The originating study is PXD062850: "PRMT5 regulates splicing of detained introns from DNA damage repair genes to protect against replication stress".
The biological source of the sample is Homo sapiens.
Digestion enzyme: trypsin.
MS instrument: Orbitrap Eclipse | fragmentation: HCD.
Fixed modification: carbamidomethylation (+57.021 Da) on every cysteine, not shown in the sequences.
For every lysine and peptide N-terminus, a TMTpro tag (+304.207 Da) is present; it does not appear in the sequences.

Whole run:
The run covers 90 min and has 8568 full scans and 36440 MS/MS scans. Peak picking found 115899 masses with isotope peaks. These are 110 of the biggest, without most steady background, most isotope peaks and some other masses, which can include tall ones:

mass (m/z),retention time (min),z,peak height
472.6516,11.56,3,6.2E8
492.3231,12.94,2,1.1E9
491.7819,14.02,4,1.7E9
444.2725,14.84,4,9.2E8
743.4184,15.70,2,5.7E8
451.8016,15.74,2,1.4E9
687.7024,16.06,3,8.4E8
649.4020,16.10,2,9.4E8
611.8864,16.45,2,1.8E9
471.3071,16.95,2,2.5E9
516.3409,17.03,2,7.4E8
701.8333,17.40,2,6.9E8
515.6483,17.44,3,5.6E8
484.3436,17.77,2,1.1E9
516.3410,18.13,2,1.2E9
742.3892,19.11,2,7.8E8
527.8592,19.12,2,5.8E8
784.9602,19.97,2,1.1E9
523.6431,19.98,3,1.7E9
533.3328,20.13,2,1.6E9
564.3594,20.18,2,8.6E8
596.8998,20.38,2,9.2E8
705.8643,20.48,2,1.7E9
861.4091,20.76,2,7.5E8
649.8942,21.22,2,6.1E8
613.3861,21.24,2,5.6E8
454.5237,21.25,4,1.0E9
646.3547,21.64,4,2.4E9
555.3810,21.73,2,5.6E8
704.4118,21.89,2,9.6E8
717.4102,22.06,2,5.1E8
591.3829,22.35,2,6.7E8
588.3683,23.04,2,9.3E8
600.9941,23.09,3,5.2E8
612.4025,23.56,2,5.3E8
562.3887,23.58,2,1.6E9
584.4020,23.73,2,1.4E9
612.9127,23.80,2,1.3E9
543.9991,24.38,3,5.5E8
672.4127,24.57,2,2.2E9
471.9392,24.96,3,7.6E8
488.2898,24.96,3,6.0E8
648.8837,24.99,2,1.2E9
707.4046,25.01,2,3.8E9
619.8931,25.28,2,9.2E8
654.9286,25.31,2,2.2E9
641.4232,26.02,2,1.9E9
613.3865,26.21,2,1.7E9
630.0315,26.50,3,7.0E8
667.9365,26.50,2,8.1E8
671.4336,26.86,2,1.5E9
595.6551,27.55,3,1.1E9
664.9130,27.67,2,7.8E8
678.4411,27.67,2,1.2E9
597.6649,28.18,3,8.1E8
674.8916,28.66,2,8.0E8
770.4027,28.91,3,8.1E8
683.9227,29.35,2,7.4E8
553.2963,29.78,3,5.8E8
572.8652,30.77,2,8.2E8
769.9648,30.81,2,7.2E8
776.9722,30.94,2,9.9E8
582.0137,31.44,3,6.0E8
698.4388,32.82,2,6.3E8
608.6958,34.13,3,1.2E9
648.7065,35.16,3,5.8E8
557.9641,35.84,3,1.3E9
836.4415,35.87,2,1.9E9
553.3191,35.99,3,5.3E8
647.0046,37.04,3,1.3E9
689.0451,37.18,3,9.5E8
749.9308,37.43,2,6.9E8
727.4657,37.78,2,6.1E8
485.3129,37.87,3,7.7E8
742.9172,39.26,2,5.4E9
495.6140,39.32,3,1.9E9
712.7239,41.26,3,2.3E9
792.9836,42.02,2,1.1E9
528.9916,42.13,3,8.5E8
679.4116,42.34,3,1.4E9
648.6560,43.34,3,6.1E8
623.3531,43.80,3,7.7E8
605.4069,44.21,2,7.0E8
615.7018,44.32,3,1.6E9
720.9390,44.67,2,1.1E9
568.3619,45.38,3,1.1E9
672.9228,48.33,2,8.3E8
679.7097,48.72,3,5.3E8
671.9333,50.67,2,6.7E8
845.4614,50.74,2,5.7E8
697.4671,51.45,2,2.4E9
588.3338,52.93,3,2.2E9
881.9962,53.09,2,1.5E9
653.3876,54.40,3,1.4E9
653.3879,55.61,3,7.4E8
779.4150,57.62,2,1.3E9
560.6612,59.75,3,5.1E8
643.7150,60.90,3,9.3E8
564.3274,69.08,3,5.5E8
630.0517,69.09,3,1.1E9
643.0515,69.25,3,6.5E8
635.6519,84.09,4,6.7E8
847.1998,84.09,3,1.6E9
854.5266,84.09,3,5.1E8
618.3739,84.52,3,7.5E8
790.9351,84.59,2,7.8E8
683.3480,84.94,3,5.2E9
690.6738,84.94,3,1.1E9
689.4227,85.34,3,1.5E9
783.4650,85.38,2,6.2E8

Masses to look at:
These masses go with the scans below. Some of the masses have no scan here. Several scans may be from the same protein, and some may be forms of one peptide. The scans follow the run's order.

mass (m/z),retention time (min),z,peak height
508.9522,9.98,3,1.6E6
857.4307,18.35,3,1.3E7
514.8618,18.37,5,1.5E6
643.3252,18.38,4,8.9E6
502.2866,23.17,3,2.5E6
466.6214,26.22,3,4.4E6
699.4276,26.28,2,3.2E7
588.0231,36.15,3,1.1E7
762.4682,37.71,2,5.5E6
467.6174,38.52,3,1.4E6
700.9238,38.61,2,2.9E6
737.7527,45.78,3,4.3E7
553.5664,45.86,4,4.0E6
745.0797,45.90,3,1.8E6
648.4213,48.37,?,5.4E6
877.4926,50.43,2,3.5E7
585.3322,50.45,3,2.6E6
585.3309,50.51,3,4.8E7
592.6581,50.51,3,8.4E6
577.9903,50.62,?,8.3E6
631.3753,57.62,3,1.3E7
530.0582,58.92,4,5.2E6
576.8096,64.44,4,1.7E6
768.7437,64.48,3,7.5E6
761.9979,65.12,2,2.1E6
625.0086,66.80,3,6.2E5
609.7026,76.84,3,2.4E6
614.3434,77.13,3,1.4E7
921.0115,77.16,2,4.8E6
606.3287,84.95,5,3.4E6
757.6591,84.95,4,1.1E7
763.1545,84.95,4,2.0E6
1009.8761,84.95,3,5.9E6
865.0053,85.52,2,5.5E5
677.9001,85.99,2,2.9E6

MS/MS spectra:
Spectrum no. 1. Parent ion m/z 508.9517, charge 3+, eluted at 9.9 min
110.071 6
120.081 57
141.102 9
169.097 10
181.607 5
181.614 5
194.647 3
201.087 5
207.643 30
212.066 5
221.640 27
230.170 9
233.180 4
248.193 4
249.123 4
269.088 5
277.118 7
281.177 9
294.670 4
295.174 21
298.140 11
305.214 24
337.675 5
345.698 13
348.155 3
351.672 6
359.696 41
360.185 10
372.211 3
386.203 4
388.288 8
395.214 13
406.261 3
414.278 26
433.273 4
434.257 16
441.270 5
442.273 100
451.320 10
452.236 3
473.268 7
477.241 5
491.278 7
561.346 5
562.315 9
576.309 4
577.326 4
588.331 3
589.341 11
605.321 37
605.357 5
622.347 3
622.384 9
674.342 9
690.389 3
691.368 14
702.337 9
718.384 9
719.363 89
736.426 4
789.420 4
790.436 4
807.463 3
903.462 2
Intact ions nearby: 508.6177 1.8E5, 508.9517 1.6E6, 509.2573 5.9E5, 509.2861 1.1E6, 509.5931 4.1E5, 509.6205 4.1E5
First choice: HFEANNGK
Assignment confidence: 99%
Protein: Leucine--tRNA ligase, cytoplasmic (LARS1, Q9P2J5)
Interpreted peaks: [(442.273, "b(1)"), (120.081, "Imm-F"), (359.696, "b(3)(2+)"), (221.640, "b(1)(2+)"), (414.278, "a(1)"), (305.214, "tag ion"), (295.174, "b(2)(2+)"), (395.214, "b(4)(2+)"), (589.341, "b(2)"), (451.320, "y(1)"), (622.384, "y(3)"), (718.384, "b(3)"), (277.118, "int. FE"), (110.071, "Imm-H"), (605.357, "y(3)-NH3"), (201.087, "int. EA"), (561.346, "a(2)"), (736.426, "y(4)"), (249.123, "int. FE-CO"), (790.436, "y(5)-NH3"), (789.420, "b(4)"), (452.236, "b(5)(2+)"), (690.389, "a(3)"), (348.155, "int. FEA"), (807.463, "y(5)"), (903.462, "b(5)")]

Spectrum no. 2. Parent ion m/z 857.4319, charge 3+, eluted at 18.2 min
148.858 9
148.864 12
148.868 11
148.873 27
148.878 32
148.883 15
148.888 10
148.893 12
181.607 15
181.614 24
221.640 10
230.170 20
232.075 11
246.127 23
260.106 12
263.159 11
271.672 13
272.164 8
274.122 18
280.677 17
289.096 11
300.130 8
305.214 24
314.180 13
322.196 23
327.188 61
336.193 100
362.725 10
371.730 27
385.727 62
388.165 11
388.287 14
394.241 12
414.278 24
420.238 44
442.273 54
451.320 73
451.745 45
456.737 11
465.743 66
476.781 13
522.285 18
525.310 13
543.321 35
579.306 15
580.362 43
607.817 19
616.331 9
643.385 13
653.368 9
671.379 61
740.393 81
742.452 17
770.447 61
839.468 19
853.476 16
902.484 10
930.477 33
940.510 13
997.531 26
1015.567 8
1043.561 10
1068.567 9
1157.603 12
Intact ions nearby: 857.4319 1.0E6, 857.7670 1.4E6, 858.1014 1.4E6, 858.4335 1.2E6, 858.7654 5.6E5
First choice: HTQVCINGQCAGSICEK
Assignment confidence: 99%
Protein: Disintegrin and metalloproteinase domain-containing protein 10 (ADAM10, O14672)
Interpreted peaks: [(336.193, "b(3)(2+)"), (740.393, "y(3)"), (451.320, "y(1)"), (465.743, "b(5)(2+)"), (385.727, "b(4)(2+)"), (327.188, "b(3)-H2O(2+)"), (671.379, "b(3)"), (770.447, "b(4)"), (442.273, "b(1)"), (580.362, "y(2)"), (543.321, "b(2)"), (930.477, "b(5)"), (997.531, "y(6)"), (414.278, "a(1)"), (305.214, "tag ion"), (246.127, "int. CI-CO"), (607.817, "b(8)(2+)"), (274.122, "int. CI"), (522.285, "b(6)(2+)"), (742.452, "a(4)"), (853.476, "y(4)"), (579.306, "b(7)(2+)"), (525.310, "b(2)-H2O"), (940.510, "y(5)"), (643.385, "a(3)"), (1157.603, "b(7)"), (260.106, "int. VC"), (456.737, "b(5)-H2O(2+)"), (232.075, "int. CA"), (289.096, "int. QC"), (388.165, "int. QVC"), (263.159, "b(2)-H2O(2+)"), (221.640, "b(1)(2+)"), (902.484, "a(5)"), (1043.561, "b(6)"), (1068.567, "y(7)"), (653.368, "b(3)-H2O"), (300.130, "int. NGQ"), (1015.567, "a(6)"), (272.164, "b(2)(2+)")]

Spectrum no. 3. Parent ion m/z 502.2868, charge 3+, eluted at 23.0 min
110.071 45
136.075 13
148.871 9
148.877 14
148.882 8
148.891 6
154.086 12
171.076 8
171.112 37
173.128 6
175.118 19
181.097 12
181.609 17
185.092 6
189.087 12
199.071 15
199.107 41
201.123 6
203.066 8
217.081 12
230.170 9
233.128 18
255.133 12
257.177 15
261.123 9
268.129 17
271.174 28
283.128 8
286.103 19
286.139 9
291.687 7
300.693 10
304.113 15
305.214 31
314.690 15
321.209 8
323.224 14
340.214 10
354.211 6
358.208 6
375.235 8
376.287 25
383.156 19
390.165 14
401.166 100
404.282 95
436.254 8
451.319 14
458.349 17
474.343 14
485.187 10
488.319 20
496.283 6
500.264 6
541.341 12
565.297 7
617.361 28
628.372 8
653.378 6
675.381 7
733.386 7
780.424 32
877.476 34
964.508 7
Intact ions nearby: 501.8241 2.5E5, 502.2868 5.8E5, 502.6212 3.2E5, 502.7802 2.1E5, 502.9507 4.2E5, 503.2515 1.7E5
First choice: VHSPYEISIR
Assignment confidence: 99%
Protein: Synaptosomal-associated protein 47 (SNAP47, Q5SQN1)
Interpreted peaks: [(404.282, "b(1)"), (110.071, "Imm-H"), (877.476, "y(7)"), (780.424, "y(6)"), (305.214, "tag ion"), (271.174, "b(2)(2+)"), (617.361, "y(5)"), (376.287, "a(1)"), (488.319, "y(4)"), (175.118, "y(1)"), (314.690, "b(3)(2+)"), (390.165, "int. PYE"), (136.075, "Imm-Y"), (541.341, "b(2)"), (375.235, "y(3)"), (628.372, "b(3)"), (964.508, "y(8)"), (354.211, "b(4)-H2O(2+)"), (500.264, "b(6)-H2O(2+)"), (496.283, "parent-H2O(3+)"), (358.208, "y(3)-NH3")]

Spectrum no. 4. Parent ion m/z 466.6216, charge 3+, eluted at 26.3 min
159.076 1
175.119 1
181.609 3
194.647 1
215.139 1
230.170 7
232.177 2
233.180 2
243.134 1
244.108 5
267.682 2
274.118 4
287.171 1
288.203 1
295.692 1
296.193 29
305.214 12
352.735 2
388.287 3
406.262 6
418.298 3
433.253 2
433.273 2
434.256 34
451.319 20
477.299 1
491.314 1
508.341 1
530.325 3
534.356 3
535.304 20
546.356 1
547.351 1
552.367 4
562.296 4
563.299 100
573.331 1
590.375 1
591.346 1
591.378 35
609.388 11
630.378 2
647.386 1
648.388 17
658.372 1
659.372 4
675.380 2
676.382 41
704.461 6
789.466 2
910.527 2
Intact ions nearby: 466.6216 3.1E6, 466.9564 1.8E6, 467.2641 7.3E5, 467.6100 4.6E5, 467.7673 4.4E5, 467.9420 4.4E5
First choice: EELLGTK
Assignment confidence: 98%
Protein: Small ribosomal subunit protein mS35 (MRPS35, P82673)
Interpreted peaks: [(563.299, "b(2)"), (676.382, "b(3)"), (591.378, "y(3)-H2O"), (434.256, "b(1)"), (296.193, "y(3)-H2O(2+)"), (535.304, "a(2)"), (451.319, "y(1)"), (648.388, "a(3)"), (305.214, "tag ion"), (609.388, "y(3)"), (406.262, "a(1)"), (704.461, "y(4)-H2O"), (552.367, "y(2)"), (534.356, "y(2)-H2O"), (789.466, "b(4)"), (352.735, "y(4)-H2O(2+)"), (267.682, "y(2)-H2O(2+)"), (159.076, "int. GT"), (658.372, "b(3)-H2O"), (215.139, "int. EL-CO"), (243.134, "int. EL")]

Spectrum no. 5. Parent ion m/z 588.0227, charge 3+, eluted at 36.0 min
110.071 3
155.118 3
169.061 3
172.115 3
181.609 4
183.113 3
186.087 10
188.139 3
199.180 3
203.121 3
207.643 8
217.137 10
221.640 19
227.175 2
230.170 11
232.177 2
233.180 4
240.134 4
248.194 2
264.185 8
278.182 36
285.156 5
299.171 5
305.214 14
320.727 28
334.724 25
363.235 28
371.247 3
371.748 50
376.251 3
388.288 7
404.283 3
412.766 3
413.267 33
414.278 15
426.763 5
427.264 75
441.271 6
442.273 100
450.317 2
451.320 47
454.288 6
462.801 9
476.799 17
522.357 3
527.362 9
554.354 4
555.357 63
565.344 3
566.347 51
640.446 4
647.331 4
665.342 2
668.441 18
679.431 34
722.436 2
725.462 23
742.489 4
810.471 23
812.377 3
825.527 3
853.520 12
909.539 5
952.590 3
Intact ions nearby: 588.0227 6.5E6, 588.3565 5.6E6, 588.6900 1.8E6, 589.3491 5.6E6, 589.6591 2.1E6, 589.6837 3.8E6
First choice: HLIGQVMIDK
Assignment confidence: 99%
Protein: tRNA (guanine(37)-N(1))-methyltransferase (TRMT5, Q32P41)
Interpreted peaks: [(442.273, "b(1)"), (427.264, "b(5)(2+)"), (555.357, "b(2)"), (566.347, "y(2)"), (451.320, "y(1)"), (278.182, "b(2)(2+)"), (679.431, "y(3)"), (363.235, "b(4)(2+)"), (334.724, "b(3)(2+)"), (810.471, "y(4)"), (725.462, "b(4)"), (221.640, "b(1)(2+)"), (668.441, "b(3)"), (476.799, "b(6)(2+)"), (414.278, "a(1)"), (305.214, "tag ion"), (853.520, "b(5)"), (186.087, "int. GQ"), (527.362, "a(2)"), (909.539, "y(5)"), (299.171, "int. IGQ"), (285.156, "int. GQV"), (640.446, "a(3)"), (110.071, "Imm-H"), (825.527, "a(5)"), (952.590, "b(6)"), (199.180, "int. LI-CO"), (227.175, "int. LI")]

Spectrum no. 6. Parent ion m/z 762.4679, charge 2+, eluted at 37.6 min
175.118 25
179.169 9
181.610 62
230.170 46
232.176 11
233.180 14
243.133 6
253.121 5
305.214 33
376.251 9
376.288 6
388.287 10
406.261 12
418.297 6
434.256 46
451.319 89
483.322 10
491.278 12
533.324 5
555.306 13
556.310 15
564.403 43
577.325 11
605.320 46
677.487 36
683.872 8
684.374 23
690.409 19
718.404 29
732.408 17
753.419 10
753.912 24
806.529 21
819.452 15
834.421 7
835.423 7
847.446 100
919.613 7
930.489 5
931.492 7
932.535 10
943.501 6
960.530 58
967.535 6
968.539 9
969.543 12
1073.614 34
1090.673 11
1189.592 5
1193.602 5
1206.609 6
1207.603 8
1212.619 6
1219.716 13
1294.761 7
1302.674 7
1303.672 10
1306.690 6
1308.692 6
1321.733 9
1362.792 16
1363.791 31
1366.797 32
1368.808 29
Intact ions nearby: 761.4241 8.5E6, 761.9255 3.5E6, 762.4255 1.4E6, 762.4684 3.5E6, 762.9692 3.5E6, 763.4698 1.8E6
First choice: EGNLELLK
Assignment confidence: 99%
Protein: Small ribosomal subunit protein mS35 (MRPS35, P82673)
Interpreted peaks: [(847.446, "b(5)"), (451.319, "y(1)"), (960.530, "b(6)"), (434.256, "b(1)"), (605.320, "b(3)"), (564.403, "y(2)"), (677.487, "y(3)"), (1073.614, "b(7)"), (305.214, "tag ion"), (718.404, "b(4)"), (806.529, "y(4)"), (690.409, "a(4)"), (819.452, "a(5)"), (491.278, "b(2)"), (406.261, "a(1)"), (1090.673, "y(7)"), (577.325, "a(3)"), (932.535, "a(6)"), (919.613, "y(5)"), (243.133, "int. LE"), (943.501, "b(6)-NH3")]

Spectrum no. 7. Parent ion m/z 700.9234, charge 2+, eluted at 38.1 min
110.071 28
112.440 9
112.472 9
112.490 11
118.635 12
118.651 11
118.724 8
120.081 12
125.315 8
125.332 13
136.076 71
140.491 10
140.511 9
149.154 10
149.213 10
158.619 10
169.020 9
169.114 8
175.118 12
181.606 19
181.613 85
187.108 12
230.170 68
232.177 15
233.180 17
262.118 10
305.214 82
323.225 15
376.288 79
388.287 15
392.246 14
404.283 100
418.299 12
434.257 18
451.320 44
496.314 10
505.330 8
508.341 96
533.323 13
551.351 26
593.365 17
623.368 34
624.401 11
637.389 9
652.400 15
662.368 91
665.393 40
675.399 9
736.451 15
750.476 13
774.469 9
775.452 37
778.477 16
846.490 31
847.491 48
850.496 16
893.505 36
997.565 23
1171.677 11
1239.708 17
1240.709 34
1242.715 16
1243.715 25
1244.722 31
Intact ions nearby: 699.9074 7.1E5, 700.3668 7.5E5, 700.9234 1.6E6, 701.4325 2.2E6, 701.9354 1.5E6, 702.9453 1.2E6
First choice: VFNLDGK
Assignment confidence: 99%
Protein: tRNA (guanine(37)-N(1))-methyltransferase (TRMT5, Q32P41)
Interpreted peaks: [(404.283, "b(1)"), (508.341, "y(2)"), (305.214, "tag ion"), (376.288, "a(1)"), (451.320, "y(1)"), (665.393, "b(3)"), (893.505, "b(5)"), (623.368, "y(3)"), (551.351, "b(2)"), (997.565, "y(6)"), (778.477, "b(4)"), (850.496, "y(5)"), (736.451, "y(4)"), (120.081, "Imm-F")]

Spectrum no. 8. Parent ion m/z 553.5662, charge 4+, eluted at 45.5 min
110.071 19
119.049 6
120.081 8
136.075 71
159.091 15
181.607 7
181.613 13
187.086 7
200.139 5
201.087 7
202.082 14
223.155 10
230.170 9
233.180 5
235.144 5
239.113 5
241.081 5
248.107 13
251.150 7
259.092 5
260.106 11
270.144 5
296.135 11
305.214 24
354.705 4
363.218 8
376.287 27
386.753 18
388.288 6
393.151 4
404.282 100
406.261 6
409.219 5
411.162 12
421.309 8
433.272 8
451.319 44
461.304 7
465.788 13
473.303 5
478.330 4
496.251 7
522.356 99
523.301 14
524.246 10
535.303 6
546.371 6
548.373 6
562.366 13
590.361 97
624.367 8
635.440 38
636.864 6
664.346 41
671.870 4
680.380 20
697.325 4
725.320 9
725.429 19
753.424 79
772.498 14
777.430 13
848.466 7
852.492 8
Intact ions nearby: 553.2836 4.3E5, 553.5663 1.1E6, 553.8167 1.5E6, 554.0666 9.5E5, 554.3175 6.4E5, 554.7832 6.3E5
First choice: VWYVSNIDGTHIAK
Assignment confidence: 99%
Protein: Glucose-6-phosphate isomerase (GPI, P06744)
Interpreted peaks: [(404.282, "b(1)"), (522.356, "y(2)"), (590.361, "b(2)"), (753.424, "b(3)"), (136.075, "Imm-Y"), (451.319, "y(1)"), (635.440, "y(3)"), (376.287, "a(1)"), (305.214, "tag ion"), (680.380, "y(10)(2+)"), (725.429, "a(3)"), (110.071, "Imm-H"), (386.753, "y(4)(2+)"), (159.091, "Imm-W"), (202.082, "int. SN"), (523.301, "y(7)(2+)"), (772.498, "y(4)"), (465.788, "y(6)(2+)"), (562.366, "a(2)"), (411.162, "int. DGTH"), (296.135, "int. GTH"), (223.155, "int. HI-CO"), (852.492, "b(4)"), (251.150, "int. HI"), (636.864, "y(9)(2+)"), (239.113, "int. TH"), (409.219, "int. GTHI"), (671.870, "y(10)-NH3(2+)")]

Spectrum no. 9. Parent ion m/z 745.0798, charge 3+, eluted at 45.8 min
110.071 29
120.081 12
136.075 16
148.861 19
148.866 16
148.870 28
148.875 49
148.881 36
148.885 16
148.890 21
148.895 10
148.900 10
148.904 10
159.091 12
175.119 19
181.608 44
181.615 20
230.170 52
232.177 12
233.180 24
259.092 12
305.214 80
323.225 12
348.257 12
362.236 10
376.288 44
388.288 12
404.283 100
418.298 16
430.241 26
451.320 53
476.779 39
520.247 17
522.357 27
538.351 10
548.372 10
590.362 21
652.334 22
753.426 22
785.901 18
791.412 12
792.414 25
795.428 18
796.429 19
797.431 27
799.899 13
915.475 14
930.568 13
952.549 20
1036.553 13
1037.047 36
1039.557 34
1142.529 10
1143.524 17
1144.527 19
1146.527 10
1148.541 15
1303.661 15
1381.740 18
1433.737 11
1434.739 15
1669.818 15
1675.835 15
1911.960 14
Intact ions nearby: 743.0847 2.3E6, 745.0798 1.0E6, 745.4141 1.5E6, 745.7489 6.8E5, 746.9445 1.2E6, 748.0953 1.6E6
Against scan 8, the neutral mass is about 21.98 Da heavier. Recurring here: scan 8's b(1), b(2), b(3), y(1) and y(2).
First choice: VWYVSNIDGTHIAK and a sodium ion in place of a proton (+21.982 Da), position not fixed by the fragments
Assignment confidence: 90%
Protein: Glucose-6-phosphate isomerase (GPI, P06744)
Interpreted peaks: [(404.283, "b(1)"), (305.214, "tag ion"), (451.320, "y(1)"), (376.288, "a(1)"), (110.071, "Imm-H"), (522.357, "y(2)"), (753.426, "b(3)"), (590.362, "b(2)"), (1381.740, "y(10)"), (136.075, "Imm-Y"), (1303.661, "b(8)"), (915.475, "y(13)(2+)"), (799.899, "b(11)(2+)"), (930.568, "y(6)"), (159.091, "Imm-W")]

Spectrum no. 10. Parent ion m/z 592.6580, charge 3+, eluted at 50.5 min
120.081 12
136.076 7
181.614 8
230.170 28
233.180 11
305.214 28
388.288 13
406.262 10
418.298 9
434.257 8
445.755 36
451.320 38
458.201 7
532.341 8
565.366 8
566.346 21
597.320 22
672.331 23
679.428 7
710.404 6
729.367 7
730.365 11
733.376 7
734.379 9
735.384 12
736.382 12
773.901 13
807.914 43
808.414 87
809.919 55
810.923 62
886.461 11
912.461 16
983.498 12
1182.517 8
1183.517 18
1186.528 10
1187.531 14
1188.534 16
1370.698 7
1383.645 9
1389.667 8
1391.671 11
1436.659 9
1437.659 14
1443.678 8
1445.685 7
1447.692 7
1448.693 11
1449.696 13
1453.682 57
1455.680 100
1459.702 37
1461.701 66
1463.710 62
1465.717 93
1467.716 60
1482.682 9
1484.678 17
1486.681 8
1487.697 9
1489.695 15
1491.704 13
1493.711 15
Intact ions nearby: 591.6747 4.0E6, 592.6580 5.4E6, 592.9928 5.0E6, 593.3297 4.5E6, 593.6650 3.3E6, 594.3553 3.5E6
First choice: no confident match

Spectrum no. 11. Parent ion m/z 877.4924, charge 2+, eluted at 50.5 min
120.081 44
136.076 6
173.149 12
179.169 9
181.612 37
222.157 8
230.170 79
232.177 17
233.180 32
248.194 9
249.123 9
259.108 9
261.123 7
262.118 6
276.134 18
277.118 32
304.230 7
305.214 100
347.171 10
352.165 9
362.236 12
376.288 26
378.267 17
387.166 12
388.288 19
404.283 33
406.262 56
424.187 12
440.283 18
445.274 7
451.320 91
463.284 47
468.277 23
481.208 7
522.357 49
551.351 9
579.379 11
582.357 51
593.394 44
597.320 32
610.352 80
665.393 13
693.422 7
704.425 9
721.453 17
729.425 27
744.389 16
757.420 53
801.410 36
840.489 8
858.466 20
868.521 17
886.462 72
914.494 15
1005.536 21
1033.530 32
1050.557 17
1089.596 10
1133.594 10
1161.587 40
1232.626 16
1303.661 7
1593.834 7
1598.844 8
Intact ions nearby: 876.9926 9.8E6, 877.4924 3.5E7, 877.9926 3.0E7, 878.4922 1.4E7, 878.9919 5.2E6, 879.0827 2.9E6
First choice: TGFFEFQAAK
Assignment confidence: 99%
Protein: Leucine--tRNA ligase, cytoplasmic (LARS1, Q9P2J5)
Interpreted peaks: [(305.214, "tag ion"), (451.320, "y(1)"), (610.352, "b(3)"), (886.462, "b(5)"), (406.262, "b(1)"), (757.420, "b(4)"), (582.357, "a(3)"), (522.357, "y(2)"), (463.284, "b(2)"), (120.081, "Imm-F"), (593.394, "y(3)"), (1161.587, "b(7)"), (1033.530, "b(6)"), (277.118, "int. FE"), (729.425, "a(4)"), (1005.536, "a(6)"), (858.466, "a(5)"), (276.134, "int. FQ"), (378.267, "a(1)"), (868.521, "y(5)"), (721.453, "y(4)"), (1232.626, "b(8)"), (424.187, "int. FFE"), (1133.594, "a(7)"), (347.171, "int. FQA"), (259.108, "int. FE-H2O"), (249.123, "int. FE-CO"), (704.425, "y(4)-NH3"), (352.165, "int. GFF"), (1303.661, "b(9)"), (445.274, "b(2)-H2O"), (481.208, "int. GFFE")]

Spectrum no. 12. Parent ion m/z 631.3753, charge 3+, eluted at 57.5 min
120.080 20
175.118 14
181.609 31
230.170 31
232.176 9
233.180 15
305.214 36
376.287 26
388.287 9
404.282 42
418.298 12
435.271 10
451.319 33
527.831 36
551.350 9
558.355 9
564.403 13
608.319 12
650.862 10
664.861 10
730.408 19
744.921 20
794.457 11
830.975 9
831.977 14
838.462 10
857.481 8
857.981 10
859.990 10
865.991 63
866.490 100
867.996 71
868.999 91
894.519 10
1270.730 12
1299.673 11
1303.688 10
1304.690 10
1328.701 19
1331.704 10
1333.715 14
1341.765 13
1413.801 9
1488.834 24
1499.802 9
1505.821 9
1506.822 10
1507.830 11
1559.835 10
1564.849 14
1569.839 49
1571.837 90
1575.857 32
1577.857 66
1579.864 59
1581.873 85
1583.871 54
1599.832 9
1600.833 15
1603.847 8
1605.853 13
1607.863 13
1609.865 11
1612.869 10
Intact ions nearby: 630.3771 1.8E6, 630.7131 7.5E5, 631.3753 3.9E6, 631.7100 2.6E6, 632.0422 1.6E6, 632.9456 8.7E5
First choice: none found

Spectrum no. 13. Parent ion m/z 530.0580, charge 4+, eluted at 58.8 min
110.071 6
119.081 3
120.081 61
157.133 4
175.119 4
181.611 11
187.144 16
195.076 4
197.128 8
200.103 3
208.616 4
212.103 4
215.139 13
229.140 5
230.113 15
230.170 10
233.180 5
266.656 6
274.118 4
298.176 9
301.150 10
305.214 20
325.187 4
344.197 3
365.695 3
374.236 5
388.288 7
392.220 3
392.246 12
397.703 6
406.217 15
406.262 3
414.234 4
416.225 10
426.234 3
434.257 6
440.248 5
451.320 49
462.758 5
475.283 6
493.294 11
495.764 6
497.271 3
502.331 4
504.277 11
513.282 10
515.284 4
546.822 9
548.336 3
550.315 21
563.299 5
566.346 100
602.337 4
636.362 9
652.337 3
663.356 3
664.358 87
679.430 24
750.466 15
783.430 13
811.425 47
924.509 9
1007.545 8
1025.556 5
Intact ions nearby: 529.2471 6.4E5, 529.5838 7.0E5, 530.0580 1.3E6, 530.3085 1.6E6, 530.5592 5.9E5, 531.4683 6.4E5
First choice: STGNFLTLTQAIDK
Assignment confidence: 99%
Protein: Leucine--tRNA ligase, cytoplasmic (LARS1, Q9P2J5)
Interpreted peaks: [(566.346, "y(2)"), (664.358, "b(4)"), (120.081, "Imm-F"), (451.320, "y(1)"), (811.425, "b(5)"), (679.430, "y(3)"), (550.315, "b(3)"), (305.214, "tag ion"), (187.144, "int. LT-CO"), (750.466, "y(4)"), (230.113, "int. TQ"), (215.139, "int. LT"), (783.430, "a(5)"), (392.246, "b(1)"), (493.294, "b(2)"), (301.150, "int. TQA"), (636.362, "a(4)"), (924.509, "b(6)"), (1007.545, "b(7)-H2O"), (197.128, "int. LT-H2O"), (475.283, "b(2)-H2O"), (1025.556, "b(7)"), (212.103, "int. TQ-H2O"), (414.234, "int. LTQA"), (548.336, "y(2)-H2O"), (200.103, "int. QA")]

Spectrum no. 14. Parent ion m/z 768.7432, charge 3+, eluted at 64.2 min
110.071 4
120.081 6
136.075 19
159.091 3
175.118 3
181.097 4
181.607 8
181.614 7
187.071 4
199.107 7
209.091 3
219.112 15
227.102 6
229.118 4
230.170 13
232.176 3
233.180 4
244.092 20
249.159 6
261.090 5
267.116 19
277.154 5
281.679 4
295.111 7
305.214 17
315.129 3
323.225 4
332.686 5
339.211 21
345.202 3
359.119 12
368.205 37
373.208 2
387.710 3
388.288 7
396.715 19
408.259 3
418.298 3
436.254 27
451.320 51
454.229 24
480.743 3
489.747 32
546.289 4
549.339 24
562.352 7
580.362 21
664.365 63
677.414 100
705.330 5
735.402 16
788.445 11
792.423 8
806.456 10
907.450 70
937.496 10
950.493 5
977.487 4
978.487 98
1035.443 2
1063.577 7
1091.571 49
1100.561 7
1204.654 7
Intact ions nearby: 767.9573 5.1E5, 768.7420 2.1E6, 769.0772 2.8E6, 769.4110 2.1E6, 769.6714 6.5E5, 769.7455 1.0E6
First choice: MIDAGDALIYMEPEK
Assignment confidence: 99%
Protein: Leucine--tRNA ligase, cytoplasmic (LARS1, Q9P2J5)
Interpreted peaks: [(677.414, "y(3)"), (978.487, "b(7)"), (907.450, "b(6)"), (664.365, "b(3)"), (451.320, "y(1)"), (1091.571, "b(8)"), (436.254, "b(1)"), (549.339, "b(2)"), (580.362, "y(2)"), (339.211, "y(3)(2+)"), (244.092, "int. DAG"), (267.116, "int. YM-CO"), (136.075, "Imm-Y"), (305.214, "tag ion"), (735.402, "b(4)"), (359.119, "int. DAGD"), (788.445, "y(4)-H2O"), (937.496, "y(5)"), (806.456, "y(4)"), (792.423, "b(5)"), (1063.577, "a(8)"), (1204.654, "b(9)"), (199.107, "int. EP-CO"), (295.111, "int. YM"), (562.352, "y(2)-H2O"), (1100.561, "y(6)"), (249.159, "int. IY-CO"), (227.102, "int. EP"), (277.154, "int. IY"), (261.090, "int. ME"), (950.493, "a(7)"), (281.679, "y(2)-H2O(2+)"), (187.071, "int. DA"), (229.118, "int. ID"), (408.259, "a(1)"), (315.129, "int. AGDA"), (209.091, "int. EP-H2O")]

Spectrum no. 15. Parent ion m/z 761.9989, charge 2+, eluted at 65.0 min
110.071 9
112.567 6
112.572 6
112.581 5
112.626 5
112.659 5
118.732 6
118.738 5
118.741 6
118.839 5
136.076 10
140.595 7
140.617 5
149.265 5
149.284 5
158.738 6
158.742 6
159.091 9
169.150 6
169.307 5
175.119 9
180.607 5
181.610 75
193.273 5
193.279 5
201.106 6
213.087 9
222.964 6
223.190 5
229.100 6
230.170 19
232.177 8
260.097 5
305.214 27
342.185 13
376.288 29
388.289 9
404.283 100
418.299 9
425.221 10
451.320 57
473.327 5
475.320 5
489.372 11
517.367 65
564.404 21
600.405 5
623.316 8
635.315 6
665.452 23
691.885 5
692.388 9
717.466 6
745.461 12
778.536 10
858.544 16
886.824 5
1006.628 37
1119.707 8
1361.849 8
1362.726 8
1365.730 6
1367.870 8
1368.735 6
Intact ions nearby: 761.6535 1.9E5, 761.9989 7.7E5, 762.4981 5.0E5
First choice: VLPMLTIK
Assignment confidence: 99%
Protein: Leucine--tRNA ligase, cytoplasmic (LARS1, Q9P2J5)
Interpreted peaks: [(404.283, "b(1)"), (517.367, "b(2)"), (451.320, "y(1)"), (1006.628, "y(6)"), (376.288, "a(1)"), (305.214, "tag ion"), (665.452, "y(3)"), (564.404, "y(2)"), (858.544, "b(5)"), (342.185, "int. LPM"), (745.461, "b(4)"), (489.372, "a(2)"), (778.536, "y(4)"), (1119.707, "y(7)"), (229.100, "int. PM"), (201.106, "int. PM-CO"), (717.466, "a(4)")]

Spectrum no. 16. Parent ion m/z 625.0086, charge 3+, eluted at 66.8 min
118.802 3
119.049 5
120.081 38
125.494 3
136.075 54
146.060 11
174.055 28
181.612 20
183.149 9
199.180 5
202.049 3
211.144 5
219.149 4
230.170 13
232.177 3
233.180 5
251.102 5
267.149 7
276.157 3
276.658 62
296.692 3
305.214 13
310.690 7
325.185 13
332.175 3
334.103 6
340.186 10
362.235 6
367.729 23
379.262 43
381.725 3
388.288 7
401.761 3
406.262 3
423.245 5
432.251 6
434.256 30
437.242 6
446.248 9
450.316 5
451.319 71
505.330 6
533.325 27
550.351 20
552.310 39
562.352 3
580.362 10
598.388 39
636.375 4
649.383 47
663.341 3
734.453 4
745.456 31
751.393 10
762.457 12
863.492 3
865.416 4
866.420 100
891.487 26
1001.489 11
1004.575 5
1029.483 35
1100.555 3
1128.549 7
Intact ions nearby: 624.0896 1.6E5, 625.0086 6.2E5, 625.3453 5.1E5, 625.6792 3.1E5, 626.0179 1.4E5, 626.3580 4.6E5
First choice: EVW(diox)DYVFFK
Assignment confidence: 90%
Protein: Leucine--tRNA ligase, cytoplasmic (LARS1, Q9P2J5)
Interpreted peaks: [(866.420, "b(4)"), (451.319, "y(1)"), (136.075, "Imm-Y"), (598.388, "y(2)"), (120.081, "Imm-F"), (1029.483, "b(5)"), (745.456, "y(3)"), (434.256, "b(1)"), (533.325, "b(2)"), (305.214, "tag ion"), (1001.489, "a(5)"), (751.393, "b(3)"), (1128.549, "b(6)"), (334.103, "int. W(diox)D"), (505.330, "a(2)"), (406.262, "a(1)"), (1100.555, "a(6)")]

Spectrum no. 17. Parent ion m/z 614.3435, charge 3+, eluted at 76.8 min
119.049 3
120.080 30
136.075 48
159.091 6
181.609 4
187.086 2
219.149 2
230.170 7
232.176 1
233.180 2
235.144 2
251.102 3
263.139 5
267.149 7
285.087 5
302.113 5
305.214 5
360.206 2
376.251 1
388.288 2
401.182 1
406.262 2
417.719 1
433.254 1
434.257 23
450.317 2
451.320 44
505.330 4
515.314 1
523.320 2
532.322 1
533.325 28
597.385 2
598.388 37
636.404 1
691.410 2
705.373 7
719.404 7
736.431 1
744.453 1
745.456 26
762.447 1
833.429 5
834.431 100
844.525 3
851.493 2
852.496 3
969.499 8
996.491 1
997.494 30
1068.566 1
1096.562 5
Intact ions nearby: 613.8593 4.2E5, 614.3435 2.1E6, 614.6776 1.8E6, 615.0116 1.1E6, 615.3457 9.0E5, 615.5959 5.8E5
Compared with scan 16, this peptide measures about 32.00 Da lighter. Shared peaks include that scan's b(1), b(2), y(1), y(2) and y(3). Moved by the same mass: that scan's b(3) to 719.404, b(4) to 834.431, b(5) to 997.494, b(6) to 1096.562.
First choice: EVWDYVFFK
Assignment confidence: 99%
Protein: Leucine--tRNA ligase, cytoplasmic (LARS1, Q9P2J5)
Interpreted peaks: [(834.431, "b(4)"), (136.075, "Imm-Y"), (451.320, "y(1)"), (598.388, "y(2)"), (120.080, "Imm-F"), (997.494, "b(5)"), (533.325, "b(2)"), (745.456, "y(3)"), (434.257, "b(1)"), (969.499, "a(5)"), (719.404, "b(3)"), (159.091, "Imm-W"), (1096.562, "b(6)"), (263.139, "int. YV"), (305.214, "tag ion"), (302.113, "int. WD"), (505.330, "a(2)"), (844.525, "y(4)"), (235.144, "int. YV-CO"), (691.410, "a(3)"), (406.262, "a(1)"), (1068.566, "a(6)"), (401.182, "int. VWD"), (515.314, "b(2)-H2O")]

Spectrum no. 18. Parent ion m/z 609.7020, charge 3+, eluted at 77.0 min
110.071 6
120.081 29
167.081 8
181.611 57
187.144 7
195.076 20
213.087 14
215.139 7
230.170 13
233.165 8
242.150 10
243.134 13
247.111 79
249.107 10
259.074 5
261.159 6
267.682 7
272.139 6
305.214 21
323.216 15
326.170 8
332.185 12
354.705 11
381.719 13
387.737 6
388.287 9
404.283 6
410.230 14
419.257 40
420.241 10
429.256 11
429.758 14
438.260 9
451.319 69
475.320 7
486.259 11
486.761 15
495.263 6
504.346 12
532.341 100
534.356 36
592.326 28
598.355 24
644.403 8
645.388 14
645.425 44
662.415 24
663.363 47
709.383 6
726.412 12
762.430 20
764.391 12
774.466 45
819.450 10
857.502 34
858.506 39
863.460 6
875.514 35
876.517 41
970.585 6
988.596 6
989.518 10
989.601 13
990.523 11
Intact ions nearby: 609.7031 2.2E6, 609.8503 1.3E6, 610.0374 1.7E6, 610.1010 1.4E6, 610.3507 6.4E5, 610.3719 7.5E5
First choice: NILETLLQM(ox)K
Assignment confidence: 99%
Protein: Small ribosomal subunit protein mS35 (MRPS35, P82673)
Interpreted peaks: [(532.341, "b(2)"), (451.319, "y(1)"), (774.466, "b(4)"), (645.425, "b(3)"), (419.257, "b(1)"), (534.356, "y(2)-CH4SO"), (875.514, "b(5)"), (857.502, "b(5)-H2O"), (598.355, "y(2)"), (662.415, "y(3)-CH4SO"), (305.214, "tag ion"), (726.412, "y(3)"), (504.346, "a(2)"), (709.383, "y(3)-NH3"), (970.585, "b(6)-H2O"), (988.596, "b(6)")]

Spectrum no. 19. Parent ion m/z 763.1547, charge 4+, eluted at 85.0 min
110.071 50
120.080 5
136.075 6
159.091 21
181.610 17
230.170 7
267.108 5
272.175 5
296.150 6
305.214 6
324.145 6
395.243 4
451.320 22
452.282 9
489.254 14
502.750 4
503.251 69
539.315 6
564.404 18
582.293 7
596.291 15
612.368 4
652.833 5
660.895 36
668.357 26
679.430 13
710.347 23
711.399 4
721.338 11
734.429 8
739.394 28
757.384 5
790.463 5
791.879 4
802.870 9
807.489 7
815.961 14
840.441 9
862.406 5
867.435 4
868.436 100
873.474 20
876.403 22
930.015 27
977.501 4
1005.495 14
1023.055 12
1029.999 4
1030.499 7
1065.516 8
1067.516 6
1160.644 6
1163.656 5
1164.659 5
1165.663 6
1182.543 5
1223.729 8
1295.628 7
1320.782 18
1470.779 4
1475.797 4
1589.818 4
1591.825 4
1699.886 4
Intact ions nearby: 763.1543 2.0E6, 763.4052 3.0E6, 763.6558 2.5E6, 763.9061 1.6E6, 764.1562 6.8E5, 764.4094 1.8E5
First choice: none found

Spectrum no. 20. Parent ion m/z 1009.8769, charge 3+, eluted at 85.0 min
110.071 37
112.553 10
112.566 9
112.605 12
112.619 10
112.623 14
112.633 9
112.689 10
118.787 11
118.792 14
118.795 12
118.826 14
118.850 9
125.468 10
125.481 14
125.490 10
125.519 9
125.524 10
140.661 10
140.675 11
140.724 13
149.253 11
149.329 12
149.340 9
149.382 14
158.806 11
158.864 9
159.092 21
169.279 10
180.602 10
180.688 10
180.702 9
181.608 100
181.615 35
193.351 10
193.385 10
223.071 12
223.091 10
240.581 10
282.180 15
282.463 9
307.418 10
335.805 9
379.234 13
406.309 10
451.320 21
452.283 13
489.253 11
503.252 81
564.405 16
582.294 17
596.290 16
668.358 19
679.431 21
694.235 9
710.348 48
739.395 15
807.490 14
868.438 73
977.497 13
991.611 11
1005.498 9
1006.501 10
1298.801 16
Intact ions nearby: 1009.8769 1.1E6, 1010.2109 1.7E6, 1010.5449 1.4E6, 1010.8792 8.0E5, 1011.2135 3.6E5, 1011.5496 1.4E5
First choice: FSEAEHWLDYFPPLAIQDLK
Assignment confidence: 99%
Protein: Leucine--tRNA ligase, cytoplasmic (LARS1, Q9P2J5)
Interpreted peaks: [(503.252, "b(6)(2+)"), (868.438, "b(5)"), (710.348, "b(9)(2+)"), (110.071, "Imm-H"), (679.431, "y(3)"), (159.092, "Imm-W"), (451.320, "y(1)"), (668.358, "b(3)"), (596.290, "b(7)(2+)"), (564.405, "y(2)"), (1298.801, "y(9)"), (739.395, "b(4)"), (282.180, "int. PLA"), (807.490, "y(4)"), (977.497, "a(6)"), (379.234, "int. PPLA"), (452.283, "b(1)"), (991.611, "y(6)"), (1006.501, "b(6)+i"), (1005.498, "b(6)")]

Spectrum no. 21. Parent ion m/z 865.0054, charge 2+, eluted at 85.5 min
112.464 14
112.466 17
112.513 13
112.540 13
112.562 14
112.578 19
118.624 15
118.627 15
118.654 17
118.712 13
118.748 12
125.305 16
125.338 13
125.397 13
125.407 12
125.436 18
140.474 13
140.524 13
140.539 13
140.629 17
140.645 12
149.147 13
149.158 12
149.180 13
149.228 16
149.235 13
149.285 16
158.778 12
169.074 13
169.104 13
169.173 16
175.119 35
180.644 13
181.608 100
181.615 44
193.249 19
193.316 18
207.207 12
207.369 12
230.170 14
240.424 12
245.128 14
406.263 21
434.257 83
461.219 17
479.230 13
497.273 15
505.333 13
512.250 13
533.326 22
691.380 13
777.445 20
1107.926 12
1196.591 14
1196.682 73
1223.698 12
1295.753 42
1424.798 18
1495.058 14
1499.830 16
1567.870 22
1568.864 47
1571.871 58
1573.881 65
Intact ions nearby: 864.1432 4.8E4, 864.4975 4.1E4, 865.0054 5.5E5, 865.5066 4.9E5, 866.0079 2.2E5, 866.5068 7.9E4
First choice: EVPFFSVLLFAR
Assignment confidence: 90%
Protein: Ubiquitin thioesterase otulin (OTULIN, Q96BN8)
Interpreted peaks: [(434.257, "b(1)"), (1196.682, "y(10)"), (1295.753, "y(11)"), (175.119, "y(1)"), (533.326, "b(2)"), (406.263, "a(1)"), (777.445, "b(4)"), (691.380, "int. PFFSVL"), (479.230, "int. PFFS"), (505.333, "a(2)"), (1223.698, "b(8)")]

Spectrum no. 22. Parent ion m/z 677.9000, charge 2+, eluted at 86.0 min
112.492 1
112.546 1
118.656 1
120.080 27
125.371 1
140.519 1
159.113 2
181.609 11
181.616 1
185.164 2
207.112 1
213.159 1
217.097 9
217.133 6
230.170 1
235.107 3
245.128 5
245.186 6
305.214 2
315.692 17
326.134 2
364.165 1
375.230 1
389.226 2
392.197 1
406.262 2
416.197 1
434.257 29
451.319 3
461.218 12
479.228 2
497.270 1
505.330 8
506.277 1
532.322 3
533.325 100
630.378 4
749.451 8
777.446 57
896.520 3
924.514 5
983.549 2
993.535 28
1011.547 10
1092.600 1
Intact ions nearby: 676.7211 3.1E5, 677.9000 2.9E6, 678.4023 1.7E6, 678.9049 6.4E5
Against scan 21, the neutral mass is about 374.21 Da lighter. Shared peaks include scan 21's b(1), b(2) and b(4).
First choice: EVPFFSVLL
Assignment confidence: 99%
Protein: Ubiquitin thioesterase otulin (OTULIN, Q96BN8)
Interpreted peaks: [(533.325, "b(2)"), (777.446, "b(4)"), (434.257, "b(1)"), (993.535, "b(6)-H2O"), (120.080, "Imm-F"), (1011.547, "b(6)"), (217.097, "int. FS-H2O"), (749.451, "a(4)"), (505.330, "a(2)"), (245.186, "y(2)"), (217.133, "int. PF-CO"), (924.514, "b(5)"), (245.128, "int. PF"), (630.378, "b(3)"), (896.520, "a(5)"), (235.107, "int. FS"), (406.262, "a(1)"), (185.164, "int. VL-CO"), (983.549, "a(6)"), (305.214, "tag ion"), (479.228, "int. PFFS"), (213.159, "int. VL"), (1092.600, "b(7)-H2O"), (207.112, "int. FS-CO"), (392.197, "int. PFF")]

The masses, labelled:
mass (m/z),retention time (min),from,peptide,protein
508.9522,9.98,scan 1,HFEANNGK,LARS1
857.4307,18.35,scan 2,HTQVCINGQCAGSICEK,ADAM10
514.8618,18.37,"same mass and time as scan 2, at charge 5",HTQVCINGQCAGSICEK,ADAM10
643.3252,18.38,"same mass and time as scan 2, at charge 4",HTQVCINGQCAGSICEK,ADAM10
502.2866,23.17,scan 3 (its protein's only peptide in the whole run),VHSPYEISIR,SNAP47 (rests on one peptide)
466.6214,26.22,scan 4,EELLGTK,MRPS35
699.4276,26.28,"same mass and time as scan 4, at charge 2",EELLGTK,MRPS35
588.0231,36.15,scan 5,HLIGQVMIDK,TRMT5
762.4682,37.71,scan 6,EGNLELLK,MRPS35
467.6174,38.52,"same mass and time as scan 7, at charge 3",VFNLDGK,TRMT5
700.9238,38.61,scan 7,VFNLDGK,TRMT5
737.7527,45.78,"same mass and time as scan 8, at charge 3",VWYVSNIDGTHIAK,GPI
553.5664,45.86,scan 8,VWYVSNIDGTHIAK,GPI
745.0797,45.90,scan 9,"VWYVSNIDGTHIAK, carrying a sodium ion in place of a proton (+21.982 Da) at an undetermined site",GPI
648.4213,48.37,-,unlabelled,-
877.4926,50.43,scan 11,TGFFEFQAAK,LARS1
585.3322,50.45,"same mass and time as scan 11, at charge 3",TGFFEFQAAK,LARS1
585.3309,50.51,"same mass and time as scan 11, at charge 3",TGFFEFQAAK,LARS1
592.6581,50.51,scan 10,unlabelled,-
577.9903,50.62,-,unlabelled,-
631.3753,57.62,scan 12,unlabelled,-
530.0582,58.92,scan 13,STGNFLTLTQAIDK,LARS1
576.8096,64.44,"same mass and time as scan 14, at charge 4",MIDAGDALIYMEPEK,LARS1
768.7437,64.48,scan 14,MIDAGDALIYMEPEK,LARS1
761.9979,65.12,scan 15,VLPMLTIK,LARS1
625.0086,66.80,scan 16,EVW(diox)DYVFFK,LARS1
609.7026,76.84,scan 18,NILETLLQM(ox)K,MRPS35
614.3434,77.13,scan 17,EVWDYVFFK,LARS1
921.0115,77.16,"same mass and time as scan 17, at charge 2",EVWDYVFFK,LARS1
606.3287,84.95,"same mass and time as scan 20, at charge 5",FSEAEHWLDYFPPLAIQDLK,LARS1
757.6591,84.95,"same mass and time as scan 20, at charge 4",FSEAEHWLDYFPPLAIQDLK,LARS1
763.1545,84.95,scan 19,unlabelled,-
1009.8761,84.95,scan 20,FSEAEHWLDYFPPLAIQDLK,LARS1
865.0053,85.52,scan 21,EVPFFSVLLFAR,OTULIN
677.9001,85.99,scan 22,EVPFFSVLL,OTULIN

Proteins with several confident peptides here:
- Scans 1, 11, 13, 14, 15, 16, 17 and 20: 7 peptides of Leucine--tRNA ligase, cytoplasmic (LARS1, Q9P2J5). These scans cover residues 174-193, 374-381, 498-512, 633-641, 720-733, 823-832 and 958-965 of its 1176 residues.
- Scans 4, 6 and 18: 3 peptides of Small ribosomal subunit protein mS35 (MRPS35, P82673). These scans cover residues 100-107, 261-270 and 281-287 of its 323 residues.
- Scans 5 and 7: 2 peptides of tRNA (guanine(37)-N(1))-methyltransferase (TRMT5, Q32P41). These scans cover residues 220-229 and 351-357 of its 509 residues.
- Scans 21 and 22: 2 peptides of Ubiquitin thioesterase otulin (OTULIN, Q96BN8). These scans cover residues 252-263 of its 352 residues.